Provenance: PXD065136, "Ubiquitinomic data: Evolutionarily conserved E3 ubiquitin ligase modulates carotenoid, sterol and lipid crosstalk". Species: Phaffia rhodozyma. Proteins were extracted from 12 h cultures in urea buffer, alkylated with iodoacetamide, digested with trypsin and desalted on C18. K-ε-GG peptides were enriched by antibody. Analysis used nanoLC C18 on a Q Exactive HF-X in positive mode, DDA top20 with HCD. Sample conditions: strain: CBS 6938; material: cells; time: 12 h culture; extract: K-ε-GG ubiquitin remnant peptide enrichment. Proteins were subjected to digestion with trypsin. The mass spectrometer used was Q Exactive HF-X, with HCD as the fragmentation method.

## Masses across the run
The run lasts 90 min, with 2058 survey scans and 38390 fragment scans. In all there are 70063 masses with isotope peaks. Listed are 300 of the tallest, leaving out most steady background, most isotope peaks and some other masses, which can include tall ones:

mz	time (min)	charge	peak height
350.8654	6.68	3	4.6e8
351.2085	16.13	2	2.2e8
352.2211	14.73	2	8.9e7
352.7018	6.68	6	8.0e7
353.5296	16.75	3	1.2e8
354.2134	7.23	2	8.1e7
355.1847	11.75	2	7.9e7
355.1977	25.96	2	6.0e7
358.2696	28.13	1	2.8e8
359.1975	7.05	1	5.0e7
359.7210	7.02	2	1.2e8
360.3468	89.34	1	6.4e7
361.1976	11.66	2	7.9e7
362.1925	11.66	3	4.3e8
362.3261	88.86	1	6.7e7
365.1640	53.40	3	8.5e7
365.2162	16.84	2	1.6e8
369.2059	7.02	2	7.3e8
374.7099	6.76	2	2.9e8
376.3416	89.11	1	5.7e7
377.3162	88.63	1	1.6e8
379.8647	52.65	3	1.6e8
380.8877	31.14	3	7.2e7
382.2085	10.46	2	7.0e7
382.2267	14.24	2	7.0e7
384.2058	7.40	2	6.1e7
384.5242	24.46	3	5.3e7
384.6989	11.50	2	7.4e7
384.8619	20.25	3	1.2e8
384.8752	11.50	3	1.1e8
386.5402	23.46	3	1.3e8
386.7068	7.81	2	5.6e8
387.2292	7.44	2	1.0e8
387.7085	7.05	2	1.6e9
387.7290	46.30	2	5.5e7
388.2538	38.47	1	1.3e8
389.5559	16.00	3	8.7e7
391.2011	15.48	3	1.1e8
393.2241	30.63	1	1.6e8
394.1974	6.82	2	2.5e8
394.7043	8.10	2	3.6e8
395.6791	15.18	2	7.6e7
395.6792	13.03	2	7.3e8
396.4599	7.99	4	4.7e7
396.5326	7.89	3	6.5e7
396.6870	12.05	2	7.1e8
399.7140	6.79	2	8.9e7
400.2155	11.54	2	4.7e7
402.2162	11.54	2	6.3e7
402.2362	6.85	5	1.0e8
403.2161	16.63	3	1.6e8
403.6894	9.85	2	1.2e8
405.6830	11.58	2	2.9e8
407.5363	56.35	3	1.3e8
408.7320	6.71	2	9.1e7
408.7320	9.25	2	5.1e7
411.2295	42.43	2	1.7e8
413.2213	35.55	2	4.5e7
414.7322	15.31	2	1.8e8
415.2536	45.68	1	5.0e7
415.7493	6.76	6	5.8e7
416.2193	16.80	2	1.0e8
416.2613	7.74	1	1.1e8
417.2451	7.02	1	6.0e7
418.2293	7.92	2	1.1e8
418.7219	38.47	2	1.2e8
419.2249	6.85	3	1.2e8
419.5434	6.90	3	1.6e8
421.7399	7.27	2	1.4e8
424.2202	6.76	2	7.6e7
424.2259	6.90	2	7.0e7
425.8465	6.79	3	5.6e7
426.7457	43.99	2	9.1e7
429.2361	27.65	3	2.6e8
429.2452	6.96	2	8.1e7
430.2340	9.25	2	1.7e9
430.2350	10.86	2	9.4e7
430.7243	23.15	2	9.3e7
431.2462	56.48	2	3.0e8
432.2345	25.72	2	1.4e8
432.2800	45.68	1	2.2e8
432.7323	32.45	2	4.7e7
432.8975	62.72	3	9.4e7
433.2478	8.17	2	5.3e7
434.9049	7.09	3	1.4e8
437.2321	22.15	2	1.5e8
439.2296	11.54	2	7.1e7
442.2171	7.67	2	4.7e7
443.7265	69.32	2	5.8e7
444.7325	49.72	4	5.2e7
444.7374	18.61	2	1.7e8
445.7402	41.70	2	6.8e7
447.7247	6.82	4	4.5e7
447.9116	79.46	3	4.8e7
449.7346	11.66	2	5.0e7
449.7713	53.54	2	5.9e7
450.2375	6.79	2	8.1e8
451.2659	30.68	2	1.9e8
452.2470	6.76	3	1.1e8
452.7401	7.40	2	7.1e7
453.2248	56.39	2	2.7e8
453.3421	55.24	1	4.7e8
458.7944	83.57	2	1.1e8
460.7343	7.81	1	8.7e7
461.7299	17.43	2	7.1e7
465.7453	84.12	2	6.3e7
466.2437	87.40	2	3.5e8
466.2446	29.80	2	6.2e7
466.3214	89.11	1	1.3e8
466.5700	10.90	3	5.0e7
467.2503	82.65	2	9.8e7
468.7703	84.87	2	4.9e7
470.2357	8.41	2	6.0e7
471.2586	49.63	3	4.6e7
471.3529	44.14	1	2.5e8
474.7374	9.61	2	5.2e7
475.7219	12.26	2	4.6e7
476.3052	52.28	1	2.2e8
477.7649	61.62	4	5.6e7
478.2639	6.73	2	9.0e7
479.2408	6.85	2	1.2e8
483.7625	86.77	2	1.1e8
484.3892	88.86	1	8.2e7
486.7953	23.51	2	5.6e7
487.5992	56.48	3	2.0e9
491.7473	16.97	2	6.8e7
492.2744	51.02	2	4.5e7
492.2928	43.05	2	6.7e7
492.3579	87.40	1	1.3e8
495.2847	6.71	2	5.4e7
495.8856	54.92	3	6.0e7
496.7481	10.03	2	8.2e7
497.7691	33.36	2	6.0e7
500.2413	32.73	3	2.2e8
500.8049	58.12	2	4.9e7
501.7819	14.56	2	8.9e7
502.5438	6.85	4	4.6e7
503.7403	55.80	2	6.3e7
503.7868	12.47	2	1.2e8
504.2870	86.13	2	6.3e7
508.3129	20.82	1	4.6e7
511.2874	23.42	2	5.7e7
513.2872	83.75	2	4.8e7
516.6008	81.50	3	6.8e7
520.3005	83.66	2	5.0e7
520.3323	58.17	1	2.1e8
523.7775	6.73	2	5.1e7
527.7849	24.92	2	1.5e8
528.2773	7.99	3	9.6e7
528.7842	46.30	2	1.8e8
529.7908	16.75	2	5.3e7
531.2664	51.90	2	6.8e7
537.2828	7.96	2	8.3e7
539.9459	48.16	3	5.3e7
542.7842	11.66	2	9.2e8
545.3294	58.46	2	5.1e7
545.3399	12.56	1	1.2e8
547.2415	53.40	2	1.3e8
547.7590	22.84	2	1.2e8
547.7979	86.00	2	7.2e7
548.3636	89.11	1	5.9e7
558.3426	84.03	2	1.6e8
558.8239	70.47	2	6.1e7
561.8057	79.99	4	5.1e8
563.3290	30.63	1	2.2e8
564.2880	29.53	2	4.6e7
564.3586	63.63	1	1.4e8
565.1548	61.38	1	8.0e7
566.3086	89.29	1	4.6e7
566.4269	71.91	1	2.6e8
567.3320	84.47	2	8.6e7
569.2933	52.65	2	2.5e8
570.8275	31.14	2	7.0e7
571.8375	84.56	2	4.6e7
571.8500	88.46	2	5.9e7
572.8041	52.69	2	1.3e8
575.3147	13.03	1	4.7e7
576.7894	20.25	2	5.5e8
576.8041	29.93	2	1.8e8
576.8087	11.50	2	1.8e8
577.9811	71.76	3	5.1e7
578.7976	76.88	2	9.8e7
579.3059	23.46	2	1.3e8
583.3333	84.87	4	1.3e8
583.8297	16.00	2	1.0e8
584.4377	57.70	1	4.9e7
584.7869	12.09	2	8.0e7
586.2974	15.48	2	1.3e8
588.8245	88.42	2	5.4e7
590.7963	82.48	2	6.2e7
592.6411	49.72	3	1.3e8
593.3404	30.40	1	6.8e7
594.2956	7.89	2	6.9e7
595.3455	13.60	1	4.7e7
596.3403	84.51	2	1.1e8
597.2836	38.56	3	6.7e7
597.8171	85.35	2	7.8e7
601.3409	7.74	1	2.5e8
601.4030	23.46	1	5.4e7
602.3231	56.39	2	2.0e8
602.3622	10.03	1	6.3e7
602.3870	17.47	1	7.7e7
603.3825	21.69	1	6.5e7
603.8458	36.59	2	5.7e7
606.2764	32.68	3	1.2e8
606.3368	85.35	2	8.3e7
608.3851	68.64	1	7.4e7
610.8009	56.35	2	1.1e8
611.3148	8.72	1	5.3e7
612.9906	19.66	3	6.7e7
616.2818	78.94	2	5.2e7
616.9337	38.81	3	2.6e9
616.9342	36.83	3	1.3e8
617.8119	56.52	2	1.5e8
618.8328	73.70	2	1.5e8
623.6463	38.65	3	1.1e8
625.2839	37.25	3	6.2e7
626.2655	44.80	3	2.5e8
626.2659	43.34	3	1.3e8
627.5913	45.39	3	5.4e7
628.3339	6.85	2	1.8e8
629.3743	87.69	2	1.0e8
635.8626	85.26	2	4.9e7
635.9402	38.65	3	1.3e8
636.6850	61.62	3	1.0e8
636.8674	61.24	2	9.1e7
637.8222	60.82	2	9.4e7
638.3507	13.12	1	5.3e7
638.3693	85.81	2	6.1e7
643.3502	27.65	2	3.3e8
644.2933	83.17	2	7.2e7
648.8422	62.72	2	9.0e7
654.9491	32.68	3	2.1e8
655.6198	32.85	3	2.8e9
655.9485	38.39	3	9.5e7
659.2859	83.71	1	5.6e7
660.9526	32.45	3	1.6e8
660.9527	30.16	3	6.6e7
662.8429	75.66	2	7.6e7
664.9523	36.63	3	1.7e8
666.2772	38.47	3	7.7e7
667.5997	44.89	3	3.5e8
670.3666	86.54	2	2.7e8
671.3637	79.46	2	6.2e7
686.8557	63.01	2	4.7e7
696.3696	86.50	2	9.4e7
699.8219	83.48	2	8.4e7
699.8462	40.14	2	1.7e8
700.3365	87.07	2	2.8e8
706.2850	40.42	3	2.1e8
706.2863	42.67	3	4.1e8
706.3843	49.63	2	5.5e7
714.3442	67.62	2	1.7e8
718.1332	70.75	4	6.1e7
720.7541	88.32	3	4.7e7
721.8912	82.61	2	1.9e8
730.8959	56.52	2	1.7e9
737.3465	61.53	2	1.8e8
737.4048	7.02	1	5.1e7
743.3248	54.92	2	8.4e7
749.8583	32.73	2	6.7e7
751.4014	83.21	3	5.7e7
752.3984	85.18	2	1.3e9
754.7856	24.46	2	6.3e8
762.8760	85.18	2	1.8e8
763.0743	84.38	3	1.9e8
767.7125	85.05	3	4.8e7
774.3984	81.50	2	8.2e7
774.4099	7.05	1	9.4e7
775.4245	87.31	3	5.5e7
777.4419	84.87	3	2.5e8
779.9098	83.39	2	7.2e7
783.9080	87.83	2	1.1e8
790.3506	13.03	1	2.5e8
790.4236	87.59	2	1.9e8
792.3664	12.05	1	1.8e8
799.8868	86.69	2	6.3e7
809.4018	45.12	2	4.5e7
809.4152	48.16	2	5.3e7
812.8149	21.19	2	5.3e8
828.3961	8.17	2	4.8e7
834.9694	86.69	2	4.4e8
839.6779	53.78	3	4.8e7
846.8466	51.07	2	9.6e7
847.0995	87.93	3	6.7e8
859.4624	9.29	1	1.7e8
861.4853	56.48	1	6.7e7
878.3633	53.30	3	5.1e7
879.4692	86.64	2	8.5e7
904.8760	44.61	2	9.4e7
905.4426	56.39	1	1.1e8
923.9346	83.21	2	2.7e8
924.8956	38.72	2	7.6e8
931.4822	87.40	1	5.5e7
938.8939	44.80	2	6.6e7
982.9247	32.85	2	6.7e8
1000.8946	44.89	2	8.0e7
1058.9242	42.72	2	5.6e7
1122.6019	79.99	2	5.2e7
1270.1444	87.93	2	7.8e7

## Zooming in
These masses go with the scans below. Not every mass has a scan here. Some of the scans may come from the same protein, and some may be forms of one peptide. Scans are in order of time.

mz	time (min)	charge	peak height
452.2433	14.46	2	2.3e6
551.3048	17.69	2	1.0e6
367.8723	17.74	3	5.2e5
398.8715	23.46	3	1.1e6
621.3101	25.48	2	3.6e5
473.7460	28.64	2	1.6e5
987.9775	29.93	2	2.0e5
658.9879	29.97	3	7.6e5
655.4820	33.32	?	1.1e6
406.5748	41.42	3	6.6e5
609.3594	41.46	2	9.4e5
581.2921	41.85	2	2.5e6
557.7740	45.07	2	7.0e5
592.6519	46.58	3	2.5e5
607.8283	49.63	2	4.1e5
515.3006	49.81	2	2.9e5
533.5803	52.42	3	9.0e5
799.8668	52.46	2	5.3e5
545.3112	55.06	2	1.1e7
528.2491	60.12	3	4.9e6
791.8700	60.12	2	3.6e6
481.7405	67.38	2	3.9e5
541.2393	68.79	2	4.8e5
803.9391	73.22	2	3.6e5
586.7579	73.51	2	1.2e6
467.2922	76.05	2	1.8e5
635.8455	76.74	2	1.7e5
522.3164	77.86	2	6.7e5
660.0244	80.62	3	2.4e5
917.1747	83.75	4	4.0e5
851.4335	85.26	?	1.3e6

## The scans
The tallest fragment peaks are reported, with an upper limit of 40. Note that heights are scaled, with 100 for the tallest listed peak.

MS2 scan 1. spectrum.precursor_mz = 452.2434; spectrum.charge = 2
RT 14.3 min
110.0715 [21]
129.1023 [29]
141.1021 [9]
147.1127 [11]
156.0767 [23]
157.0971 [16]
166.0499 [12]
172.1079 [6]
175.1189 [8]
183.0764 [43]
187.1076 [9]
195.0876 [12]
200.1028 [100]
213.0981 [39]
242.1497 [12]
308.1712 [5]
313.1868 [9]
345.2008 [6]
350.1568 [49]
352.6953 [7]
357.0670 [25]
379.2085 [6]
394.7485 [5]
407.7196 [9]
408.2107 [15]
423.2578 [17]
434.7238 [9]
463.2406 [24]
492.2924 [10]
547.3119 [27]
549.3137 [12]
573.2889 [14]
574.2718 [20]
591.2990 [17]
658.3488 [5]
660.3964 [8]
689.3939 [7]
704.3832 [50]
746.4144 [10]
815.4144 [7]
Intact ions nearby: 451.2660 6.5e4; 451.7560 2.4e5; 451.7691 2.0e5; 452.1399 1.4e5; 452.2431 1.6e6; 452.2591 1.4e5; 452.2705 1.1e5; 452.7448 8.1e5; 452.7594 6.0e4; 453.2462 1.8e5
Fragment matches:
y1 +H: 156.0767
y2 +G: 213.0981
y3 +H: 350.1568
y4 +I: 463.2406
y5 +Q: 591.2990
y6 +I: 704.3832
y6^2: 352.6953
b2 +AQ: 200.1028
b3 +I: 313.1868
y2-18: 195.0876
y5-17: 574.2718
y7-17: 815.4144
y7-17^2: 408.2107
b2-17: 183.0764
a2: 172.1079
int QI: 242.1497
int IHG: 308.1712
int QIH: 379.2085
int IQIH: 492.2924
immonium H: 110.0715
Proposed peptide: AQIQIHGH, high, 99%

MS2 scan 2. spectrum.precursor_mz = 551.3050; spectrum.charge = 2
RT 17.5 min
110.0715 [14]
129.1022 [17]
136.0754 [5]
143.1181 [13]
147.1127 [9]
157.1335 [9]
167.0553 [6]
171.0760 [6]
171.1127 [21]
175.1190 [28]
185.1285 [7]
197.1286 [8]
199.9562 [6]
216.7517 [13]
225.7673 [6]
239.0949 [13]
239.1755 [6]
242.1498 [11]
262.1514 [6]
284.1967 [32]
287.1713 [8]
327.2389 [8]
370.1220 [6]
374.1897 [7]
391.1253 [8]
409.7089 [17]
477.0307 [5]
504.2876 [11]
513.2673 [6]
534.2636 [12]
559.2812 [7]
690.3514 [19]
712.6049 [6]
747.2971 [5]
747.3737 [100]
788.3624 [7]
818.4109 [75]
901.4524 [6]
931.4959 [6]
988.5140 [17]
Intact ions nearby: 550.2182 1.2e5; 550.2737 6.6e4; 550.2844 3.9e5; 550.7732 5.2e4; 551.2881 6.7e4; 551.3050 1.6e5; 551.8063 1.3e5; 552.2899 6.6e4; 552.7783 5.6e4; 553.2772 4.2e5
Fragment matches:
y1 +R: 175.1190
y2 +S: 262.1514
y3 +K(gg): 504.2876
y5 +GE: 690.3514
y6 +G: 747.3737
y6^2: 374.1897
y7 +A: 818.4109
y7^2: 409.7089
y8 +L: 931.4959
y9 +G: 988.5140
b2 +LG: 171.1127
b3 +L: 284.1967
a2: 143.1181
int LA-28: 157.1335
int LA: 185.1285
int GLA: 242.1498
Proposed peptide: LGLAGGEK(gg)SR, high, 99%

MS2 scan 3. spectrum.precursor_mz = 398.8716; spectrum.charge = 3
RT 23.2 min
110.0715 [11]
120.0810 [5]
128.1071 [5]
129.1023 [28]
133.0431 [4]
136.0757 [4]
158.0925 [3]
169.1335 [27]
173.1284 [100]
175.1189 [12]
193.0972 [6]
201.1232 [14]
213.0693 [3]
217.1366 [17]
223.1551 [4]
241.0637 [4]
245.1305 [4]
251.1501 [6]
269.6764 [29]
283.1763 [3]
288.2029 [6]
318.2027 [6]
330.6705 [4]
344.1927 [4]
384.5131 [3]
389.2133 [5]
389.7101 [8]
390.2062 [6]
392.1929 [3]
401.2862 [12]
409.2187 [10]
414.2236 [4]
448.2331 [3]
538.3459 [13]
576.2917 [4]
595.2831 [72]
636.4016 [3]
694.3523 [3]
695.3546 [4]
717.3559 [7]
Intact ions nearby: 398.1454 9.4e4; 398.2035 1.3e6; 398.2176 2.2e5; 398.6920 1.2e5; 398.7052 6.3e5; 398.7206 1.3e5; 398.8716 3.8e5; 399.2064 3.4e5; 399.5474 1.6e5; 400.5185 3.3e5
Fragment matches: -
Proposed peptide: no peptide assigned

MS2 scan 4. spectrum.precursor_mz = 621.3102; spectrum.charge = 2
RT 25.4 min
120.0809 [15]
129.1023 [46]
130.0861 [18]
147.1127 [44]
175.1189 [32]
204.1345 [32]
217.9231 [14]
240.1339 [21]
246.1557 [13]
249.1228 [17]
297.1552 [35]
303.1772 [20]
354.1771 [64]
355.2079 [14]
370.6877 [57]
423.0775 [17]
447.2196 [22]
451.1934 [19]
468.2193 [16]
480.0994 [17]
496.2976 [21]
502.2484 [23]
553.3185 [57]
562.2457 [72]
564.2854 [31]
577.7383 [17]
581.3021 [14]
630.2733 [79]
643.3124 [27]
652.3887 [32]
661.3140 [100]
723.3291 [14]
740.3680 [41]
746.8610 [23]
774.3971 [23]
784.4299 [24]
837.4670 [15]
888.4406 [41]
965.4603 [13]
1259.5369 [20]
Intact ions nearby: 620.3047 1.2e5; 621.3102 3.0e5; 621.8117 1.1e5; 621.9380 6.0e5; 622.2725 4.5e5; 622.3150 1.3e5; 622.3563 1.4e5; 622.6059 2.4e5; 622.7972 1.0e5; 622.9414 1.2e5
Fragment matches:
y1 +K: 147.1127
y2 +G: 204.1345
y4 +NE: 447.2196
y5 +D: 562.2457
y6 +V: 661.3140
y7 +I: 774.3971
y8 +N: 888.4406
b2 +(pyro)-QK(gg): 354.1771
b3 +N: 468.2193
b4 +I: 581.3021
y1-18: 129.1023
y1-17: 130.0861
b3-17: 451.1934
Proposed peptide: (pyro)-QK(gg)NIVDNEGK, high, 99%

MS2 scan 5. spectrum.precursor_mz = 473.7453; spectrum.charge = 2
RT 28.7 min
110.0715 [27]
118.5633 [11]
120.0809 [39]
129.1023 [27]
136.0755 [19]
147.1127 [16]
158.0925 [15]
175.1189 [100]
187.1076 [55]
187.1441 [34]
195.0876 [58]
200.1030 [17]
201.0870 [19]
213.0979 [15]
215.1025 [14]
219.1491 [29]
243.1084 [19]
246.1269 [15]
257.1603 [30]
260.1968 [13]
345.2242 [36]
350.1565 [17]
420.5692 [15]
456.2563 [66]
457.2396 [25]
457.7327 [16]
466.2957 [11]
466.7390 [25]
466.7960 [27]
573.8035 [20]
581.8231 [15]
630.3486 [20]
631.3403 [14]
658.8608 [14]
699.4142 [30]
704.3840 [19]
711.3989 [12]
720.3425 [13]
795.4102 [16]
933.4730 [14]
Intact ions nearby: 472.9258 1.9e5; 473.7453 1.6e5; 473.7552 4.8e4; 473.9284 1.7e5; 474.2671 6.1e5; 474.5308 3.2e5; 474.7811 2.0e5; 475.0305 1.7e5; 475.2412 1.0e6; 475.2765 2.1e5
Fragment matches:
y2 +GH: 213.0979
y3 +H: 350.1565
y6 +IQI: 704.3840
b2 +(carb)-AQ: 243.1084
y2-18: 195.0876
immonium H: 110.0715
Proposed peptide: (carb)-AQIQIHGH, very low, 25%

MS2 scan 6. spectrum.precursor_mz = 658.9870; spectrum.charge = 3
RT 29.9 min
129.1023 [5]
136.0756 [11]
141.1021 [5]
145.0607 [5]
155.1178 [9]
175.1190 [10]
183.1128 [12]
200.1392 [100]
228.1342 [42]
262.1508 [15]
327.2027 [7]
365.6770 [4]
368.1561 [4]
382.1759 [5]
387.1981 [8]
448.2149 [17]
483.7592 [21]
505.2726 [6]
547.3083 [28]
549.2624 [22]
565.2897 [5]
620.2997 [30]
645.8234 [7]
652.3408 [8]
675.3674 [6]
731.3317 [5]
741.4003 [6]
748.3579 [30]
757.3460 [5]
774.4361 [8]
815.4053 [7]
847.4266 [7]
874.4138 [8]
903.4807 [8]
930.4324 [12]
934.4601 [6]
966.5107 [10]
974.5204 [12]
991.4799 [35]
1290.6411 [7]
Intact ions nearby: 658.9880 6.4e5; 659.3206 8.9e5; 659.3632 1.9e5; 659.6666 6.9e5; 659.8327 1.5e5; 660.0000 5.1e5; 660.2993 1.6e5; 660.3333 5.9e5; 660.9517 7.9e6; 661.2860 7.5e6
Fragment matches:
y1 +R: 175.1190
y2 +S: 262.1508
y4 +GE: 448.2149
y5 +T: 549.2624
y6 +A: 620.2997
y7 +Q: 748.3579
y8 +V: 847.4266
y9 +S: 934.4601
y10 +G: 991.4799
y12 +GK(gg): 1290.6411
y12^2: 645.8234
y16^2: 874.4138
b2 +NI: 228.1342
b3 +V: 327.2027
y7-17: 731.3317
y7-18^2: 365.6770
a2: 200.1392
int GS: 145.0607
int K(gg)GS: 387.1981
Proposed peptide: NIVDNEGK(gg)GSVQATGESR, high, 99%

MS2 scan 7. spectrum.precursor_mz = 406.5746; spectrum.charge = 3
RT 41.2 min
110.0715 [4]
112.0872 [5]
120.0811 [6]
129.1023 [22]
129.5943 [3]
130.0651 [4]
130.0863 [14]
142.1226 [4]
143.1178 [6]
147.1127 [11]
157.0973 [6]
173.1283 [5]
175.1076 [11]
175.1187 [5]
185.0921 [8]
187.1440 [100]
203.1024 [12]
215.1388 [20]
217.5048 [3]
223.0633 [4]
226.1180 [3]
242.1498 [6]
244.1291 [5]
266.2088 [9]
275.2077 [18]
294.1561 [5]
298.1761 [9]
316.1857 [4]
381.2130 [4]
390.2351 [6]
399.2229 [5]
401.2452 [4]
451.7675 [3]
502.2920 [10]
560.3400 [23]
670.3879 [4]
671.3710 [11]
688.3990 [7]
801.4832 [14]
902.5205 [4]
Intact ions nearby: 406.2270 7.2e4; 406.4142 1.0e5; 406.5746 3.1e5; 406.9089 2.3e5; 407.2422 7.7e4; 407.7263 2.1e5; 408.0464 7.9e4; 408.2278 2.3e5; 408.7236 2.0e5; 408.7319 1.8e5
Fragment matches:
y1 +K: 147.1127
y2 +K: 275.2077
y3 +D: 390.2351
y5 +GL: 560.3400
y6 +Q: 688.3990
y7 +L: 801.4832
y7^2: 401.2452
y8^2 +T: 451.7675
y9^2 +T: 502.2920
b2 +TL: 215.1388
b3 +T: 316.1857
y1-18: 129.1023
y1-17: 130.0863
y2-17^2: 129.5943
y6-18: 670.3879
y6-17: 671.3710
b3-18: 298.1761
b4-18: 399.2229
a2: 187.1440
int TT-28: 175.1076
int TT-18: 185.0921
int TT: 203.1024
int LQ: 242.1498
int DK: 244.1291
Proposed peptide: TLTTLQGLDKK, high, 99%

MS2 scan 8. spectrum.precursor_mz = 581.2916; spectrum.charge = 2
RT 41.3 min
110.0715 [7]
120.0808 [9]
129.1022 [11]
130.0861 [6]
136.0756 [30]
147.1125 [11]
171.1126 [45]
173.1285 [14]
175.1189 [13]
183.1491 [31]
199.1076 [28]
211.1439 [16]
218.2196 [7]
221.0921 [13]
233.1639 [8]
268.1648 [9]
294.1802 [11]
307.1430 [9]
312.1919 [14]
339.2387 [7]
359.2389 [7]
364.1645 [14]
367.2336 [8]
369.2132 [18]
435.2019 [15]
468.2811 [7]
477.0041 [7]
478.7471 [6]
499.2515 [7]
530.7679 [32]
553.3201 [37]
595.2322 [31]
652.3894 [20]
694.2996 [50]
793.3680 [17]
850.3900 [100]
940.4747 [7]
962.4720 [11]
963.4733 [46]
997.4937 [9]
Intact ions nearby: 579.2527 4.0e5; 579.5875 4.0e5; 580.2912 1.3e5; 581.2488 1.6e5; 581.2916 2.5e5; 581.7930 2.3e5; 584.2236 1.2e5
Fragment matches:
y1 +K: 147.1125
y2 +C(cam): 307.1430
y3 +G: 364.1645
y4 +A: 435.2019
y5 +C(cam): 595.2322
y6 +V: 694.2996
y7 +V: 793.3680
y8 +G: 850.3900
y9 +L: 963.4733
y10^2 +P: 530.7679
b2 +TP: 199.1076
b3 +L: 312.1919
b4 +G: 369.2132
b5 +V: 468.2811
y1-18: 129.1022
y1-17: 130.0861
b3-18: 294.1802
a2: 171.1126
int PL-28: 183.1491
int PL: 211.1439
int PLG: 268.1648
int PLGV: 367.2336
Proposed peptide: TPLGVVC(cam)AGC(cam)K, high, 99%

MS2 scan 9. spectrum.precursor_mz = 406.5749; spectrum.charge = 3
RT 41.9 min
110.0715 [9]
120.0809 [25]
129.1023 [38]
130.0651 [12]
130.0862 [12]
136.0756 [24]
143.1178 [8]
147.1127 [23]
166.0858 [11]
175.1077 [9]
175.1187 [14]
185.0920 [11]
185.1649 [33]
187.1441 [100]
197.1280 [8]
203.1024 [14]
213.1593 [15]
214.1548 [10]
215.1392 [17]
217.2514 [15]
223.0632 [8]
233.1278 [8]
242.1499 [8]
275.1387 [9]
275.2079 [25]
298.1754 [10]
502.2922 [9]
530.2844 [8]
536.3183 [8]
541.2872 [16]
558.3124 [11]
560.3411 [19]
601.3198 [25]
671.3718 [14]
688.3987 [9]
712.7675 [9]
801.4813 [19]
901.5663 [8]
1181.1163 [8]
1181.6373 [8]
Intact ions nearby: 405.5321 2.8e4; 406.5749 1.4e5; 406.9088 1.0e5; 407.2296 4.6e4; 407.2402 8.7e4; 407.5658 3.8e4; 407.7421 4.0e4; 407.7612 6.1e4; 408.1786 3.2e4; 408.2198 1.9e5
The same precursor as scan 7. Recurring here: that scan's b2, y1, y2, y5, y6, y7 and y9^2.
Fragment matches:
y1 +K: 147.1127
y2 +K: 275.2079
y5 +GLD: 560.3411
y6 +Q: 688.3987
y7 +L: 801.4813
y9^2 +TT: 502.2922
b2 +TL: 215.1392
y1-18: 129.1023
y1-17: 130.0862
y6-17: 671.3718
b2-18: 197.1280
b3-18: 298.1754
a2: 187.1441
int TT-28: 175.1077
int TT-18: 185.0920
int TT: 203.1024
int LQ-28: 214.1548
int LQ: 242.1499
Proposed peptide: TLTTLQGLDKK, high, 99%

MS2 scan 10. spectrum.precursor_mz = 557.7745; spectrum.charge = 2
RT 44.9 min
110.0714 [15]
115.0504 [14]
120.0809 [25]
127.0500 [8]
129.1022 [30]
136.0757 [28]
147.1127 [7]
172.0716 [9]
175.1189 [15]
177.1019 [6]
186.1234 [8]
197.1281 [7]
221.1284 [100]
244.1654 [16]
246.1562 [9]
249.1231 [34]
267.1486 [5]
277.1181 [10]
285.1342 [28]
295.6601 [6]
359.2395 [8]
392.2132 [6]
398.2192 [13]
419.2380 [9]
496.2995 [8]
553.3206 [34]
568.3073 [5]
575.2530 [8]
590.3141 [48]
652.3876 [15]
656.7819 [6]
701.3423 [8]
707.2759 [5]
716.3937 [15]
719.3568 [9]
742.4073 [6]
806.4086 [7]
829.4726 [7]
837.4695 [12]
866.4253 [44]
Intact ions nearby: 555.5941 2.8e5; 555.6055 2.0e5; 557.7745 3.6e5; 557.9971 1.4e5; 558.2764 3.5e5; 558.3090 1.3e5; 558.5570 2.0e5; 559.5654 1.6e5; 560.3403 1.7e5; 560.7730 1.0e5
Fragment matches:
y1 +K: 147.1127
y4 +SSA: 392.2132
y6 +PT: 590.3141
y6^2: 295.6601
y7 +E: 719.3568
y8 +F: 866.4253
b2 +TF: 249.1231
y1-18: 129.1022
y7-18: 701.3423
a2: 221.1284
int FE: 277.1181
immonium F: 120.0809
Proposed peptide: TFFEPTSSAK, high, 99%

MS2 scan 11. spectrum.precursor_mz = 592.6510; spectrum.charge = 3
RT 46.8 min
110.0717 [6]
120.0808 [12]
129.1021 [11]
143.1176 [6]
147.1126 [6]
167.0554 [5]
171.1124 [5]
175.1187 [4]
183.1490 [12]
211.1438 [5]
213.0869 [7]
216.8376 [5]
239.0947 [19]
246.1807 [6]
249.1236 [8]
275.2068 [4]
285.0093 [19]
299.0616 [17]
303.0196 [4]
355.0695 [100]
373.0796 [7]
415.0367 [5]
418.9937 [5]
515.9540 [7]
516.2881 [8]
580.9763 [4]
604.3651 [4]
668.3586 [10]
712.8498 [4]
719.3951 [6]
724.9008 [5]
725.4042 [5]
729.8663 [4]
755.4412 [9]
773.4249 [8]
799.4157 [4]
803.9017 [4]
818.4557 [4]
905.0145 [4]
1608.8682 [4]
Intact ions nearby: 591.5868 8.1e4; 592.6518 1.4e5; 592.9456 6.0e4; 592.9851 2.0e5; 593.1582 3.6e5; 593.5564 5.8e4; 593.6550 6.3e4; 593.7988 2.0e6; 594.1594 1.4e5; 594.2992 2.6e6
Fragment matches:
y1 +K: 147.1126
y2 +K: 275.2068
y5 +DTI: 604.3651
y6 +D: 719.3951
y7 +V: 818.4557
y11^2: 668.3586
y12^2 +I: 724.9008
y13^2 +P: 773.4249
y13^3: 515.9540
y1-18: 129.1021
b2-18: 213.0869
y13^3 M+1: 516.2881
y12^2 M+1: 725.4042
Proposed peptide: (ac)-STPITSSK(gg)VDDTIKK, fairly high, 90%

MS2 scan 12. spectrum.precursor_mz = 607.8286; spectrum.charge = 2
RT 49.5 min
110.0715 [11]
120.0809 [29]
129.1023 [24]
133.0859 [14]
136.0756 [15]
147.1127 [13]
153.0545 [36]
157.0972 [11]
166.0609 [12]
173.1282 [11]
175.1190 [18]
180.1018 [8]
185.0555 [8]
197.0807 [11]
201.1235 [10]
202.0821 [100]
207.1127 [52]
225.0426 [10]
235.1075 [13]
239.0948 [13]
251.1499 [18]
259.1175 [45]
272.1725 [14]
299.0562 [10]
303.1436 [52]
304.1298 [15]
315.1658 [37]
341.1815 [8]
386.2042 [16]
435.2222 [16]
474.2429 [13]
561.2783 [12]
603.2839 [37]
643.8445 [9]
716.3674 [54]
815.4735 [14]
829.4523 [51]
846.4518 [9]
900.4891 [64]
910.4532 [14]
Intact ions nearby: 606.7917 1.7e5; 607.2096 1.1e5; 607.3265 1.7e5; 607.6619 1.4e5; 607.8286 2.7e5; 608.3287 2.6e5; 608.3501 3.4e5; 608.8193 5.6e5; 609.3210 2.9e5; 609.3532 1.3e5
Fragment matches:
y1 +R: 175.1190
y4 +NNA: 474.2429
y5 +E: 603.2839
y6 +I: 716.3674
y7 +L: 829.4523
y8 +A: 900.4891
b2 +SN: 202.0821
b3 +I: 315.1658
b4 +A: 386.2042
b2-17: 185.0555
Proposed peptide: SNIALIENNAR, high, 99%

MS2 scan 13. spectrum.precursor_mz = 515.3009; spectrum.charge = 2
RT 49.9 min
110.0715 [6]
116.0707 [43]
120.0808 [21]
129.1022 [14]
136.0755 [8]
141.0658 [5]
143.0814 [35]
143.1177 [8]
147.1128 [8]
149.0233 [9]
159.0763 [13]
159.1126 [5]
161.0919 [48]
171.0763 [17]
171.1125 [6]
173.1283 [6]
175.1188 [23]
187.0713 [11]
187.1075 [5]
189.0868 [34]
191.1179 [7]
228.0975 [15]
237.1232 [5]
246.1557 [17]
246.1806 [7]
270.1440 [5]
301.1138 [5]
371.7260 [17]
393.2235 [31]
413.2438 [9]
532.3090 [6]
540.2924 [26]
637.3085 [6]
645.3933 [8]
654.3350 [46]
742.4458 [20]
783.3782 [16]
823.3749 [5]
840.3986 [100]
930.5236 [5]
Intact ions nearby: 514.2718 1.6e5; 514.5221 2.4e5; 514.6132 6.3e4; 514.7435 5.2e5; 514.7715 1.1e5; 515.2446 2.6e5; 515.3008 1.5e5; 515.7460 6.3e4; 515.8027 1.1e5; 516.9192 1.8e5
Fragment matches:
y1 +K: 147.1128
y5: 532.3090
y6 +L: 645.3933
y7 +P: 742.4458
y7^2: 371.7260
y9 +ST: 930.5236
b2 +VS: 187.1075
y1-18: 129.1022
y8-18^2: 413.2438
b3-18: 270.1440
a2: 159.1126
Proposed peptide: VSTPLNLASK, fairly high, 90%
Likely also present: STGENFFAR, 2+, precursor 514.74. Ions: y1 175.1188, b2 189.0868, y2 246.1557, y3 393.2235, y4 540.2924, y5 654.3350, y6 783.3782, y7 840.3986

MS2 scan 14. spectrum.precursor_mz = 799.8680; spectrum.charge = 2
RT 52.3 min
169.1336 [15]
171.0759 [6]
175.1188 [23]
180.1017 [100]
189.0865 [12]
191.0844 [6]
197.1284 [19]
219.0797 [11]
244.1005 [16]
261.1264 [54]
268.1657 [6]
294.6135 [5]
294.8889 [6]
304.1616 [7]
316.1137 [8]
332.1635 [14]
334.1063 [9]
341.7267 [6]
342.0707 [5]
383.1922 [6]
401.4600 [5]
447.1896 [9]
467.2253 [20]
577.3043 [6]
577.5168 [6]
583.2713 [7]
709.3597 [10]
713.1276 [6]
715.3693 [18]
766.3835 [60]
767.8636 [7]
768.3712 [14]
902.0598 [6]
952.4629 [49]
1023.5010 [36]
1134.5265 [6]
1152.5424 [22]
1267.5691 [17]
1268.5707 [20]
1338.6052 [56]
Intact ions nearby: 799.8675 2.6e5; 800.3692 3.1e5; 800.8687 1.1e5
Fragment matches:
y1 +R: 175.1188
y2 +E: 304.1616
y3 +Y: 467.2253
y4 +K(gg): 709.3597
y5 +G: 766.3835
y6 +W: 952.4629
y7 +A: 1023.5010
y8 +E: 1152.5424
y9 +D: 1267.5691
y10 +A: 1338.6052
b2 +LM(ox): 261.1264
b3 +A: 332.1635
b4 +D: 447.1896
y8-18: 1134.5265
b2-64: 197.1284
b3-64: 268.1657
b4-64: 383.1922
b6-64: 583.2713
prec-64^2: 767.8636
int M(ox)A-28: 191.0844
int M(ox)A: 219.0797
int ADE: 316.1137
int M(ox)AD: 334.1063
y9 M+1: 1268.5707
Proposed peptide: LM(ox)ADEAWGK(gg)YER, high, 99%

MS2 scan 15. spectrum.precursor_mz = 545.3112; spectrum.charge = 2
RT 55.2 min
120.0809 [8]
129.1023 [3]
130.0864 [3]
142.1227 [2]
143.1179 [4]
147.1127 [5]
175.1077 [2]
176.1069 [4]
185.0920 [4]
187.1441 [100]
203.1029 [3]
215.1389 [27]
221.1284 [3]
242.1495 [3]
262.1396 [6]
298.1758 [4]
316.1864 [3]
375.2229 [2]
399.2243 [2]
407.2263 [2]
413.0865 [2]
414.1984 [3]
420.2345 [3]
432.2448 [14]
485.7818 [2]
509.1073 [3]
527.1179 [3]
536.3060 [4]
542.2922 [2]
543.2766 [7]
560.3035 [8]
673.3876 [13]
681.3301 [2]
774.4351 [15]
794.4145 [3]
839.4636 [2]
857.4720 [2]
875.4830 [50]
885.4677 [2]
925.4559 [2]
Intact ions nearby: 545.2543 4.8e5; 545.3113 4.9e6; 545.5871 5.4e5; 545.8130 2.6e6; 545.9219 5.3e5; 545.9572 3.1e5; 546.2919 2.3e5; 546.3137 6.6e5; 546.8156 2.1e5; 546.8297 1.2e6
Compared with scan 7, this peptide measures about 128.09 Da lighter. Recurring here: that scan's b2, b3 and y1. Shifted by that mass: that scan's y3 to 262.1396 (y2 here), y5 to 432.2448 (y4 here), y6 to 560.3035 (y5 here), y7 to 673.3876 (y6 here).
Fragment matches:
y1 +K: 147.1127
y2 +D: 262.1396
y3 +L: 375.2229
y4 +G: 432.2448
y5 +Q: 560.3035
y6 +L: 673.3876
y7 +T: 774.4351
y8 +T: 875.4830
b2 +TL: 215.1389
b3 +T: 316.1864
y1-18: 129.1023
y1-17: 130.0864
y5-18: 542.2922
y5-17: 543.2766
y8-18: 857.4720
y9-18^2: 485.7818
b3-18: 298.1758
b4-18: 399.2243
a2: 187.1441
prec-18^2: 536.3060
int TT-28: 175.1077
int TT-18: 185.0920
int TT: 203.1029
int LQ: 242.1495
int QGLD: 414.1984
Proposed peptide: TLTTLQGLDK, high, 99%

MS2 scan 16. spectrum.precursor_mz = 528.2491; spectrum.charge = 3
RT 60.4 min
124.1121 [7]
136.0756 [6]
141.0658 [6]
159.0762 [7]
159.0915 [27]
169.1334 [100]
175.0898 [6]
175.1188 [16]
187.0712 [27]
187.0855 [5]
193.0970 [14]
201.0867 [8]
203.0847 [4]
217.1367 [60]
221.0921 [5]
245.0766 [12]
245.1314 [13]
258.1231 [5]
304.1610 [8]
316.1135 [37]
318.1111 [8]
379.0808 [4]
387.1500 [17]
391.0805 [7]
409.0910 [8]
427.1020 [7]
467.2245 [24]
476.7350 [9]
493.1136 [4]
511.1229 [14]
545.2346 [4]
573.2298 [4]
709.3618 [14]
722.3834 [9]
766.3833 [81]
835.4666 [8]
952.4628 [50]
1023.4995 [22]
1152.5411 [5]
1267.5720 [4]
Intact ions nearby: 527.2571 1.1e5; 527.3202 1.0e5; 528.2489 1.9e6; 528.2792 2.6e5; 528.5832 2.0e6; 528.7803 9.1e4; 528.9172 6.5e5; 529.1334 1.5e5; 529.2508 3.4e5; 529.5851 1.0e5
Compared with scan 14, this peptide measures about 16.00 Da lighter. The peaks in common include that scan's y2, y3, y4, y5, y6, y7, y8 and y9. Shifted by that mass: scan 14's b2 to 245.1314.
Fragment matches:
y1 +R: 175.1188
y2 +E: 304.1610
y3 +Y: 467.2245
y4 +K(gg): 709.3618
y5 +G: 766.3833
y6 +W: 952.4628
y6^2: 476.7350
y7 +A: 1023.4995
y8 +E: 1152.5411
y9 +D: 1267.5720
b2 +LM: 245.1314
a2: 217.1367
int AD-28: 159.0762
int MA-28: 175.0898
int AD: 187.0712
int EA: 201.0867
int MA: 203.0847
int DE: 245.0766
int AW: 258.1231
int ADE: 316.1135
int MAD: 318.1111
int ADEA: 387.1500
immonium Y: 136.0756
immonium W: 159.0915
Proposed peptide: LMADEAWGK(gg)YER, high, 99%

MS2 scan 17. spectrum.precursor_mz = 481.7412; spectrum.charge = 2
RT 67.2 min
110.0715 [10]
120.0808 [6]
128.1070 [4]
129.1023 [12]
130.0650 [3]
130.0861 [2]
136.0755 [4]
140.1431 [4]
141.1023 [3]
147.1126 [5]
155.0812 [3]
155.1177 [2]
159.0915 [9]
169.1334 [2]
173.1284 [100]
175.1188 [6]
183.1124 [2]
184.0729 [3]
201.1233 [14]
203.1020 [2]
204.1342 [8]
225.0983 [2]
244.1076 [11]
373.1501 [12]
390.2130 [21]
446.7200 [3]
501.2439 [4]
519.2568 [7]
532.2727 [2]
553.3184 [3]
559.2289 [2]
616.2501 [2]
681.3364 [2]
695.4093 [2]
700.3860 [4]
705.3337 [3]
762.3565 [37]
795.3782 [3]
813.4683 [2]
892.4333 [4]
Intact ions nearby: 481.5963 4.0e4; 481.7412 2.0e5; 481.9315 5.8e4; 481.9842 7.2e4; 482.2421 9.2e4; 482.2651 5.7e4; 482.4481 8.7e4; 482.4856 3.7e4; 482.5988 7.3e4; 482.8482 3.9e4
Fragment matches:
y1 +K: 147.1126
y2 +G: 204.1342
y3 +W: 390.2130
y4 +E: 519.2568
y5 +W: 705.3337
y6 +G: 762.3565
b2 +TV: 201.1233
y1-18: 129.1023
y1-17: 130.0861
y4-18: 501.2439
b2-18: 183.1124
a2: 173.1284
int GW: 244.1076
int GWE: 373.1501
int GWEW: 559.2289
immonium W: 159.0915
Proposed peptide: TVGWEWGK, high, 99%

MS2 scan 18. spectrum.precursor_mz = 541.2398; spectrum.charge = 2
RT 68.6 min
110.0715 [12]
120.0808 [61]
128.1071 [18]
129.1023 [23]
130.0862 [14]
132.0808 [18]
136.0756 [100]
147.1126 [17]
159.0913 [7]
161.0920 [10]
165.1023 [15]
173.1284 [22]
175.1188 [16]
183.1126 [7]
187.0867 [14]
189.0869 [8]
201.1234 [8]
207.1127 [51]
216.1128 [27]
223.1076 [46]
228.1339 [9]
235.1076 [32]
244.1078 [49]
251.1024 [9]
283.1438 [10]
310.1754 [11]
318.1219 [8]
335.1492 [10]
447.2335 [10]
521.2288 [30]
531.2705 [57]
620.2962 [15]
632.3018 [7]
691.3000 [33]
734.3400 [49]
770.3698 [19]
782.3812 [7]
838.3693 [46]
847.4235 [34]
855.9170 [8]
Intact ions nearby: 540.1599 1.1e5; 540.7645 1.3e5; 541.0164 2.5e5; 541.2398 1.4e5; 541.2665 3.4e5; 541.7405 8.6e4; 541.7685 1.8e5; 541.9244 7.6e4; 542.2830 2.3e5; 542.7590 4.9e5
Fragment matches:
y1 +R: 175.1188
y2 +C(cam): 335.1492
y4 +PV: 531.2705
y5 +C(cam): 691.3000
y6 +F: 838.3693
b2 +GW: 244.1078
y2-17: 318.1219
a2: 216.1128
immonium F: 120.0808
immonium W: 159.0913
Proposed peptide: GWFC(cam)PVC(cam)R, high, 99%

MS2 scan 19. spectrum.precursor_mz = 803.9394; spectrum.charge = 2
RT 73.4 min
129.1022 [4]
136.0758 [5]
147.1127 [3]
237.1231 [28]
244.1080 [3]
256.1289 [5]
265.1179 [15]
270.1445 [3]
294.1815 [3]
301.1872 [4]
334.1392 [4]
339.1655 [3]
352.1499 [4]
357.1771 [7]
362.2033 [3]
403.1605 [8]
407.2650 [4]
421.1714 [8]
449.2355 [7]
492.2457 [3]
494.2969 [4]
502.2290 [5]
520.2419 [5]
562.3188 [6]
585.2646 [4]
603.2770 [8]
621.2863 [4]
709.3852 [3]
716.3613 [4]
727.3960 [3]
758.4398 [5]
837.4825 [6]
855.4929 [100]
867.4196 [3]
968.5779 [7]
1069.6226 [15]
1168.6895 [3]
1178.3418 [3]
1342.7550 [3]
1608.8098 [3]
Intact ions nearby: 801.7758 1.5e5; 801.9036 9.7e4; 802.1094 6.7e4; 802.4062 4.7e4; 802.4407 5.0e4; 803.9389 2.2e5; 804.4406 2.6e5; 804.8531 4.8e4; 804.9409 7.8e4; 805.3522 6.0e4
Fragment matches:
y1 +K: 147.1127
y3 +SQ: 362.2033
y4 +S: 449.2355
y5 +I: 562.3188
y7 +PV: 758.4398
y8 +P: 855.4929
y9 +I: 968.5779
y10 +T: 1069.6226
y11 +V: 1168.6895
y13 +SS: 1342.7550
b2 +TY: 265.1179
b3 +S: 352.1499
y1-18: 129.1022
y8-18: 837.4825
b3-18: 334.1392
b4-18: 421.1714
b5-18: 520.2419
b6-18: 621.2863
a2: 237.1231
int PPV: 294.1815
int IPPV: 407.2650
int PPVIS: 494.2969
immonium Y: 136.0758
Proposed peptide: TYSSVTIPPVISSQK, high, 99%

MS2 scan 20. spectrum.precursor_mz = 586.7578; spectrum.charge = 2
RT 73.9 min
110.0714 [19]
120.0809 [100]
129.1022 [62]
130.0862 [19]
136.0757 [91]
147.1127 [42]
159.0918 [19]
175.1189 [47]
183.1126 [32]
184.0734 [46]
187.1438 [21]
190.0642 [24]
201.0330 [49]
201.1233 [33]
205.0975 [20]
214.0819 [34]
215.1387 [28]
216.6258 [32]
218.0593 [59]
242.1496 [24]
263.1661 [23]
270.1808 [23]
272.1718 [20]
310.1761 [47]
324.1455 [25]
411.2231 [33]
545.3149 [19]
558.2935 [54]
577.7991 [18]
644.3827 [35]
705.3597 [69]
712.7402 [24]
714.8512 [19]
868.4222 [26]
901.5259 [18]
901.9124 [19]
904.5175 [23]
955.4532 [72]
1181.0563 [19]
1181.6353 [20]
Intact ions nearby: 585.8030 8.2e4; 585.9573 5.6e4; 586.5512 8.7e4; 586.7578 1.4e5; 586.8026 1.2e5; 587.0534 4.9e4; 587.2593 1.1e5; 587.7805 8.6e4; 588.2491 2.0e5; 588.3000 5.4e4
Fragment matches:
y1 +K: 147.1127
y2 +Y: 310.1761
y3 +T: 411.2231
y4 +F: 558.2935
y5 +F: 705.3597
y6 +Y: 868.4222
y7 +S: 955.4532
b2 +GC(cam): 218.0593
y1-18: 129.1022
y1-17: 130.0862
a2: 190.0642
immonium F: 120.0809
immonium Y: 136.0757
Proposed peptide: GC(cam)SYFFTYK, high, 99%

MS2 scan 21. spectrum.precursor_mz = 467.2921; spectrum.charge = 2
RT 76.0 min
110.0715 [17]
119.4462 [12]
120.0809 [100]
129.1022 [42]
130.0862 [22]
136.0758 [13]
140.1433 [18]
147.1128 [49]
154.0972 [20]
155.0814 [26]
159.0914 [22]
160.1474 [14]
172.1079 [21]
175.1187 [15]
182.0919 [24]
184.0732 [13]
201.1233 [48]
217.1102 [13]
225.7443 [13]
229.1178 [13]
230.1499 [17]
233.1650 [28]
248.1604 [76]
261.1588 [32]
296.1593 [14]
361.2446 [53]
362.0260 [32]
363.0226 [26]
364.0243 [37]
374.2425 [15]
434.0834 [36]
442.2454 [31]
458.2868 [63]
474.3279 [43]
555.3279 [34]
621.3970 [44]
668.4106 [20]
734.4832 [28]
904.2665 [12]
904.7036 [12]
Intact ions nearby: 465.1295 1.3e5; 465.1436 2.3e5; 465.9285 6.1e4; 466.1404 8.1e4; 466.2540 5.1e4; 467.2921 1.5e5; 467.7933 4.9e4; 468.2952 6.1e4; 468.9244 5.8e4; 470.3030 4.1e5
Fragment matches:
y1 +K: 147.1128
y2 +T: 248.1604
y3 +L: 361.2446
y4 +I: 474.3279
y5 +F: 621.3970
y6 +L: 734.4832
y1-18: 129.1022
y1-17: 130.0862
y2-18: 230.1499
b2-18: 182.0919
b3-17: 296.1593
b4-18: 442.2454
b5-18: 555.3279
b6-18: 668.4106
a2: 172.1079
prec-18^2: 458.2868
int LF-28: 233.1650
int LF: 261.1588
int LFI: 374.2425
immonium F: 120.0809
Proposed peptide: QALFILTK, high, 99%

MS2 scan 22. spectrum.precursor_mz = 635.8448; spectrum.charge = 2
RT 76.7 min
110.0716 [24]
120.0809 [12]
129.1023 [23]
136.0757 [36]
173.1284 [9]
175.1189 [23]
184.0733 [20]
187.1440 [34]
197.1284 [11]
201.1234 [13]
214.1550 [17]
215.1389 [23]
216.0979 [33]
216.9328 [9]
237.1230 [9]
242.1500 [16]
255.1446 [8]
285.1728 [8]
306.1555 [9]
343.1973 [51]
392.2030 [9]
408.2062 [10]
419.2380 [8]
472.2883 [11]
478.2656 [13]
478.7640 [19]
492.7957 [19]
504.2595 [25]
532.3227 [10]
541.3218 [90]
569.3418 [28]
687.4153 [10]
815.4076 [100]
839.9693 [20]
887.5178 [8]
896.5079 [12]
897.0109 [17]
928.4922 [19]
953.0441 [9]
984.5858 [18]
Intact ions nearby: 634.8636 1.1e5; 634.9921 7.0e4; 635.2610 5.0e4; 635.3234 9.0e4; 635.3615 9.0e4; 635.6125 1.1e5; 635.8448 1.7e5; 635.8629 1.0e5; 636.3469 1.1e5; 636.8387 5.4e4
Fragment matches:
y1 +R: 175.1189
y4 +MPT: 504.2595
y7 +PVD: 815.4076
y7^2: 408.2062
y8 +I: 928.4922
b2 +TL: 215.1389
b3 +Q: 343.1973
b2-18: 197.1284
a2: 187.1440
Proposed peptide: TLQIPVDMPTR, high, 99%

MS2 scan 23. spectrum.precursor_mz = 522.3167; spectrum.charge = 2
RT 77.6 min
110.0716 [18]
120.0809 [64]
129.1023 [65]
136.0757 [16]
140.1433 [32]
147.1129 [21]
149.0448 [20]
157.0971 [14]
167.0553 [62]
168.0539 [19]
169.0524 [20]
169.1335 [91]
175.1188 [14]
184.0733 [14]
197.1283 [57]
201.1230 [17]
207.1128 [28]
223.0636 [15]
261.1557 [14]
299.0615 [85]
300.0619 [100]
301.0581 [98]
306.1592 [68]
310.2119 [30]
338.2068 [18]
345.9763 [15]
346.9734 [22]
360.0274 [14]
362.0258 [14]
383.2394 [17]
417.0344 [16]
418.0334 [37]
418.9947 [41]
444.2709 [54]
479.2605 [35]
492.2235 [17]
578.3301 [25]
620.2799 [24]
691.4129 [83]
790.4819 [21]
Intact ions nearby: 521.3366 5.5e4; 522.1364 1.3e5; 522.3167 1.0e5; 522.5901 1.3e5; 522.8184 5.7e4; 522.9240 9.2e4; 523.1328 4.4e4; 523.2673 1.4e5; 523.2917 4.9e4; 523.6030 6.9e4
Fragment matches:
y1 +K: 147.1129
y2 +N: 261.1557
y4 +FA: 479.2605
y5 +V: 578.3301
y6 +L: 691.4129
y7 +V: 790.4819
y8^2 +P: 444.2709
b2 +GV: 157.0971
a2: 129.1023
int PVL: 310.2119
immonium F: 120.0809
Proposed peptide: GVPVLVFANK, high, 99%

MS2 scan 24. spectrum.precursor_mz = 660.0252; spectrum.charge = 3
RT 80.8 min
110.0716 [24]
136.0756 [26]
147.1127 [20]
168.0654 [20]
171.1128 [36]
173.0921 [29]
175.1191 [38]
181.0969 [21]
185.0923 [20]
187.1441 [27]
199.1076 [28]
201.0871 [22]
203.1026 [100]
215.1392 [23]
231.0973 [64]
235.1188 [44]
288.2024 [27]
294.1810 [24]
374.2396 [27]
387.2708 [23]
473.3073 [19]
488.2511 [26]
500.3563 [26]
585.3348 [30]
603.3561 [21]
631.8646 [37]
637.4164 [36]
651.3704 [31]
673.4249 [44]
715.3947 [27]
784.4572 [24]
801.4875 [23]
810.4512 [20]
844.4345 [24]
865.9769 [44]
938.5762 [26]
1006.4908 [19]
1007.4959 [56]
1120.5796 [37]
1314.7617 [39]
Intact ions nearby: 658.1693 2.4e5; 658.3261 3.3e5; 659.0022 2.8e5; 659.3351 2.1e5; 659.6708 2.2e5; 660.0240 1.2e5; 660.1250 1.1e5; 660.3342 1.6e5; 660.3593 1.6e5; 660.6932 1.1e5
Fragment matches:
y1 +K: 147.1127
y3 +NL: 374.2396
y4 +V: 473.3073
y6 +SL: 673.4249
y7 +Q: 801.4875
y12: 1314.7617
y15^2 +APH: 810.4512
b2 +TE: 231.0973
y7-17: 784.4572
y16-17^2: 865.9769
a2: 203.1026
immonium H: 110.0716
Proposed peptide: TEQAPHPTTTLQSLVNLK, fairly high, 90%

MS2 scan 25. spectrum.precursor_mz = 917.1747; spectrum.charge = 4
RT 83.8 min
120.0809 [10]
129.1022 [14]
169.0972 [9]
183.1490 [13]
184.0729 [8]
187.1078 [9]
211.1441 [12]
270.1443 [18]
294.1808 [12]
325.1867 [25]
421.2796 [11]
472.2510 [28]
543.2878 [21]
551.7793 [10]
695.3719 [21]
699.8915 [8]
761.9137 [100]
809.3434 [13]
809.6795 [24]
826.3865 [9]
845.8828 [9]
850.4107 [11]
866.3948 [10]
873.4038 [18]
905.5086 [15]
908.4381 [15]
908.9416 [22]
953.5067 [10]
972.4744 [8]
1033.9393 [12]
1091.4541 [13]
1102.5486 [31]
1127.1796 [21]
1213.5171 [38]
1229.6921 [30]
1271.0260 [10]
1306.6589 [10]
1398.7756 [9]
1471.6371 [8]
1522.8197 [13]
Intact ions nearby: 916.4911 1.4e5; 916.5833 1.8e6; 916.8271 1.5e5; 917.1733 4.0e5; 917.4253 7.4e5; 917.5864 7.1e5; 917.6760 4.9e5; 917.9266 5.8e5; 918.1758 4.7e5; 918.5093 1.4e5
Fragment matches:
y5: 472.2510
y6 +A: 543.2878
y9 +TND: 873.4038
y10 +V: 972.4744
y19^2: 1033.9393
y20^2 +D: 1091.4541
y22^2 +PF: 1213.5171
y22^3: 809.3434
y23^2 +D: 1271.0260
b2 +VS: 187.1078
y1-18: 129.1022
b2-18: 169.0972
b3-18: 270.1443
int PLN: 325.1867
immonium F: 120.0809
y22^3 M+1: 809.6795
Proposed peptide: VSTPLNLASK(gg)DPFDDDFDDETEKVTNDAPGGNK, fairly high, 90%

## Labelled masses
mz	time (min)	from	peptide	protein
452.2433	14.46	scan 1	AQIQIHGH	Translation initiation factor 1 (EIF-1/SUI1) (A0A0F7SUM9)
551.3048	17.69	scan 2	LGLAGGEK(gg)SR	ADP-ribosylation factor-like protein 1 (A0A0F7SFW1)
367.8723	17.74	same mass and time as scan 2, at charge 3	LGLAGGEK(gg)SR	ADP-ribosylation factor-like protein 1 (A0A0F7SFW1)
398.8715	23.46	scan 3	unlabelled	-
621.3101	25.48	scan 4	(pyro)-QK(gg)NIVDNEGK	Predicted E3 ubiquitin ligase (A0A0F7SJP4)
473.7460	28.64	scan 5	(carb)-AQIQIHGH (only a guess)	Translation initiation factor 1 (EIF-1/SUI1) (A0A0F7SUM9), if the peptide is right
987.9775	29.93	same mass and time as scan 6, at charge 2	NIVDNEGK(gg)GSVQATGESR	Predicted E3 ubiquitin ligase (A0A0F7SJP4)
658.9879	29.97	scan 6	NIVDNEGK(gg)GSVQATGESR	Predicted E3 ubiquitin ligase (A0A0F7SJP4)
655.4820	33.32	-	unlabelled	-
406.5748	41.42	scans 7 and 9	TLTTLQGLDKK	Translation initiation factor 1 (EIF-1/SUI1) (A0A0F7SUM9)
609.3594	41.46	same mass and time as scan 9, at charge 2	TLTTLQGLDKK	Translation initiation factor 1 (EIF-1/SUI1) (A0A0F7SUM9)
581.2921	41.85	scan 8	TPLGVVC(cam)AGC(cam)K	Predicted carbohydrate kinase, contains PfkB domain (A0A0F7SMQ0)
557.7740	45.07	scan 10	TFFEPTSSAK	Predicted carbohydrate kinase, contains PfkB domain (A0A0F7SMQ0)
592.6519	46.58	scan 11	(ac)-STPITSSK(gg)VDDTIKK	Translation initiation factor 1 (EIF-1/SUI1) (A0A0F7SUM9)
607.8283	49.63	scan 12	SNIALIENNAR	Predicted carbohydrate kinase, contains PfkB domain (A0A0F7SMQ0)
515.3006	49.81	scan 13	VSTPLNLASK	Translation initiation factor 1 (EIF-1/SUI1) (A0A0F7SUM9)
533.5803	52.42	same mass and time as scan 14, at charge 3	LM(ox)ADEAWGK(gg)YER	Predicted E3 ubiquitin ligase (A0A0F7SJP4)
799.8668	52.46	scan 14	LM(ox)ADEAWGK(gg)YER	Predicted E3 ubiquitin ligase (A0A0F7SJP4)
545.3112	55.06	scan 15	TLTTLQGLDK	Translation initiation factor 1 (EIF-1/SUI1) (A0A0F7SUM9)
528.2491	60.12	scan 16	LMADEAWGK(gg)YER	Predicted E3 ubiquitin ligase (A0A0F7SJP4)
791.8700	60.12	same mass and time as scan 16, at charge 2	LMADEAWGK(gg)YER	Predicted E3 ubiquitin ligase (A0A0F7SJP4)
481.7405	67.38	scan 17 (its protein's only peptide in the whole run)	TVGWEWGK	FOG: WD40 repeat (A0A0F7SP28) (rests on one peptide)
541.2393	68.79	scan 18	GWFC(cam)PVC(cam)R	Predicted E3 ubiquitin ligase (A0A0F7SJP4)
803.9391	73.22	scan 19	TYSSVTIPPVISSQK	Predicted carbohydrate kinase, contains PfkB domain (A0A0F7SMQ0)
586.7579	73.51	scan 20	GC(cam)SYFFTYK	Serine/threonine-protein phosphatase (A0A0F7SHP5)
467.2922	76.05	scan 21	QALFILTK	Serine/threonine-protein phosphatase (A0A0F7SHP5)
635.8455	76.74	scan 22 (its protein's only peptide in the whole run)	TLQIPVDMPTR	Putative transmembrane protein (A0A0F7SY83) (rests on one peptide)
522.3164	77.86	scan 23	GVPVLVFANK	ADP-ribosylation factor-like protein 1 (A0A0F7SFW1)
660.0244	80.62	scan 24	TEQAPHPTTTLQSLVNLK	Predicted E3 ubiquitin ligase (A0A0F7SJP4)
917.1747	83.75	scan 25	VSTPLNLASK(gg)DPFDDDFDDETEKVTNDAPGGNK	Translation initiation factor 1 (EIF-1/SUI1) (A0A0F7SUM9)
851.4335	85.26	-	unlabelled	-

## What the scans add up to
- Scans 1, 7, 9, 11, 13, 15 and 25: 6 peptides of Translation initiation factor 1 (EIF-1/SUI1) (A0A0F7SUM9, Phaffia rhodozyma). These scans cover residues 2-16, 33-65, 78-88 and 145-152 of its 152 residues. Scan 5 may belong here too.
- Scans 2 and 23: 2 peptides of ADP-ribosylation factor-like protein 1 (A0A0F7SFW1, Phaffia rhodozyma). These scans cover residues 124-133 and 149-158 of its 187 residues.
- Scans 4, 6, 14, 16, 18 and 24: 5 peptides of Predicted E3 ubiquitin ligase (A0A0F7SJP4, Phaffia rhodozyma). These scans cover residues 118-135, 224-235, 245-264 and 545-552 of its 671 residues.
- Scans 8, 10, 12 and 19: 4 peptides of Predicted carbohydrate kinase, contains PfkB domain (A0A0F7SMQ0, Phaffia rhodozyma). These scans cover residues 176-186, 309-319, 341-355 and 533-542 of its 758 residues.
- Scans 20 and 21: 2 peptides of Serine/threonine-protein phosphatase (A0A0F7SHP5, Phaffia rhodozyma). These scans cover residues 104-111 and 299-307 of its 668 residues.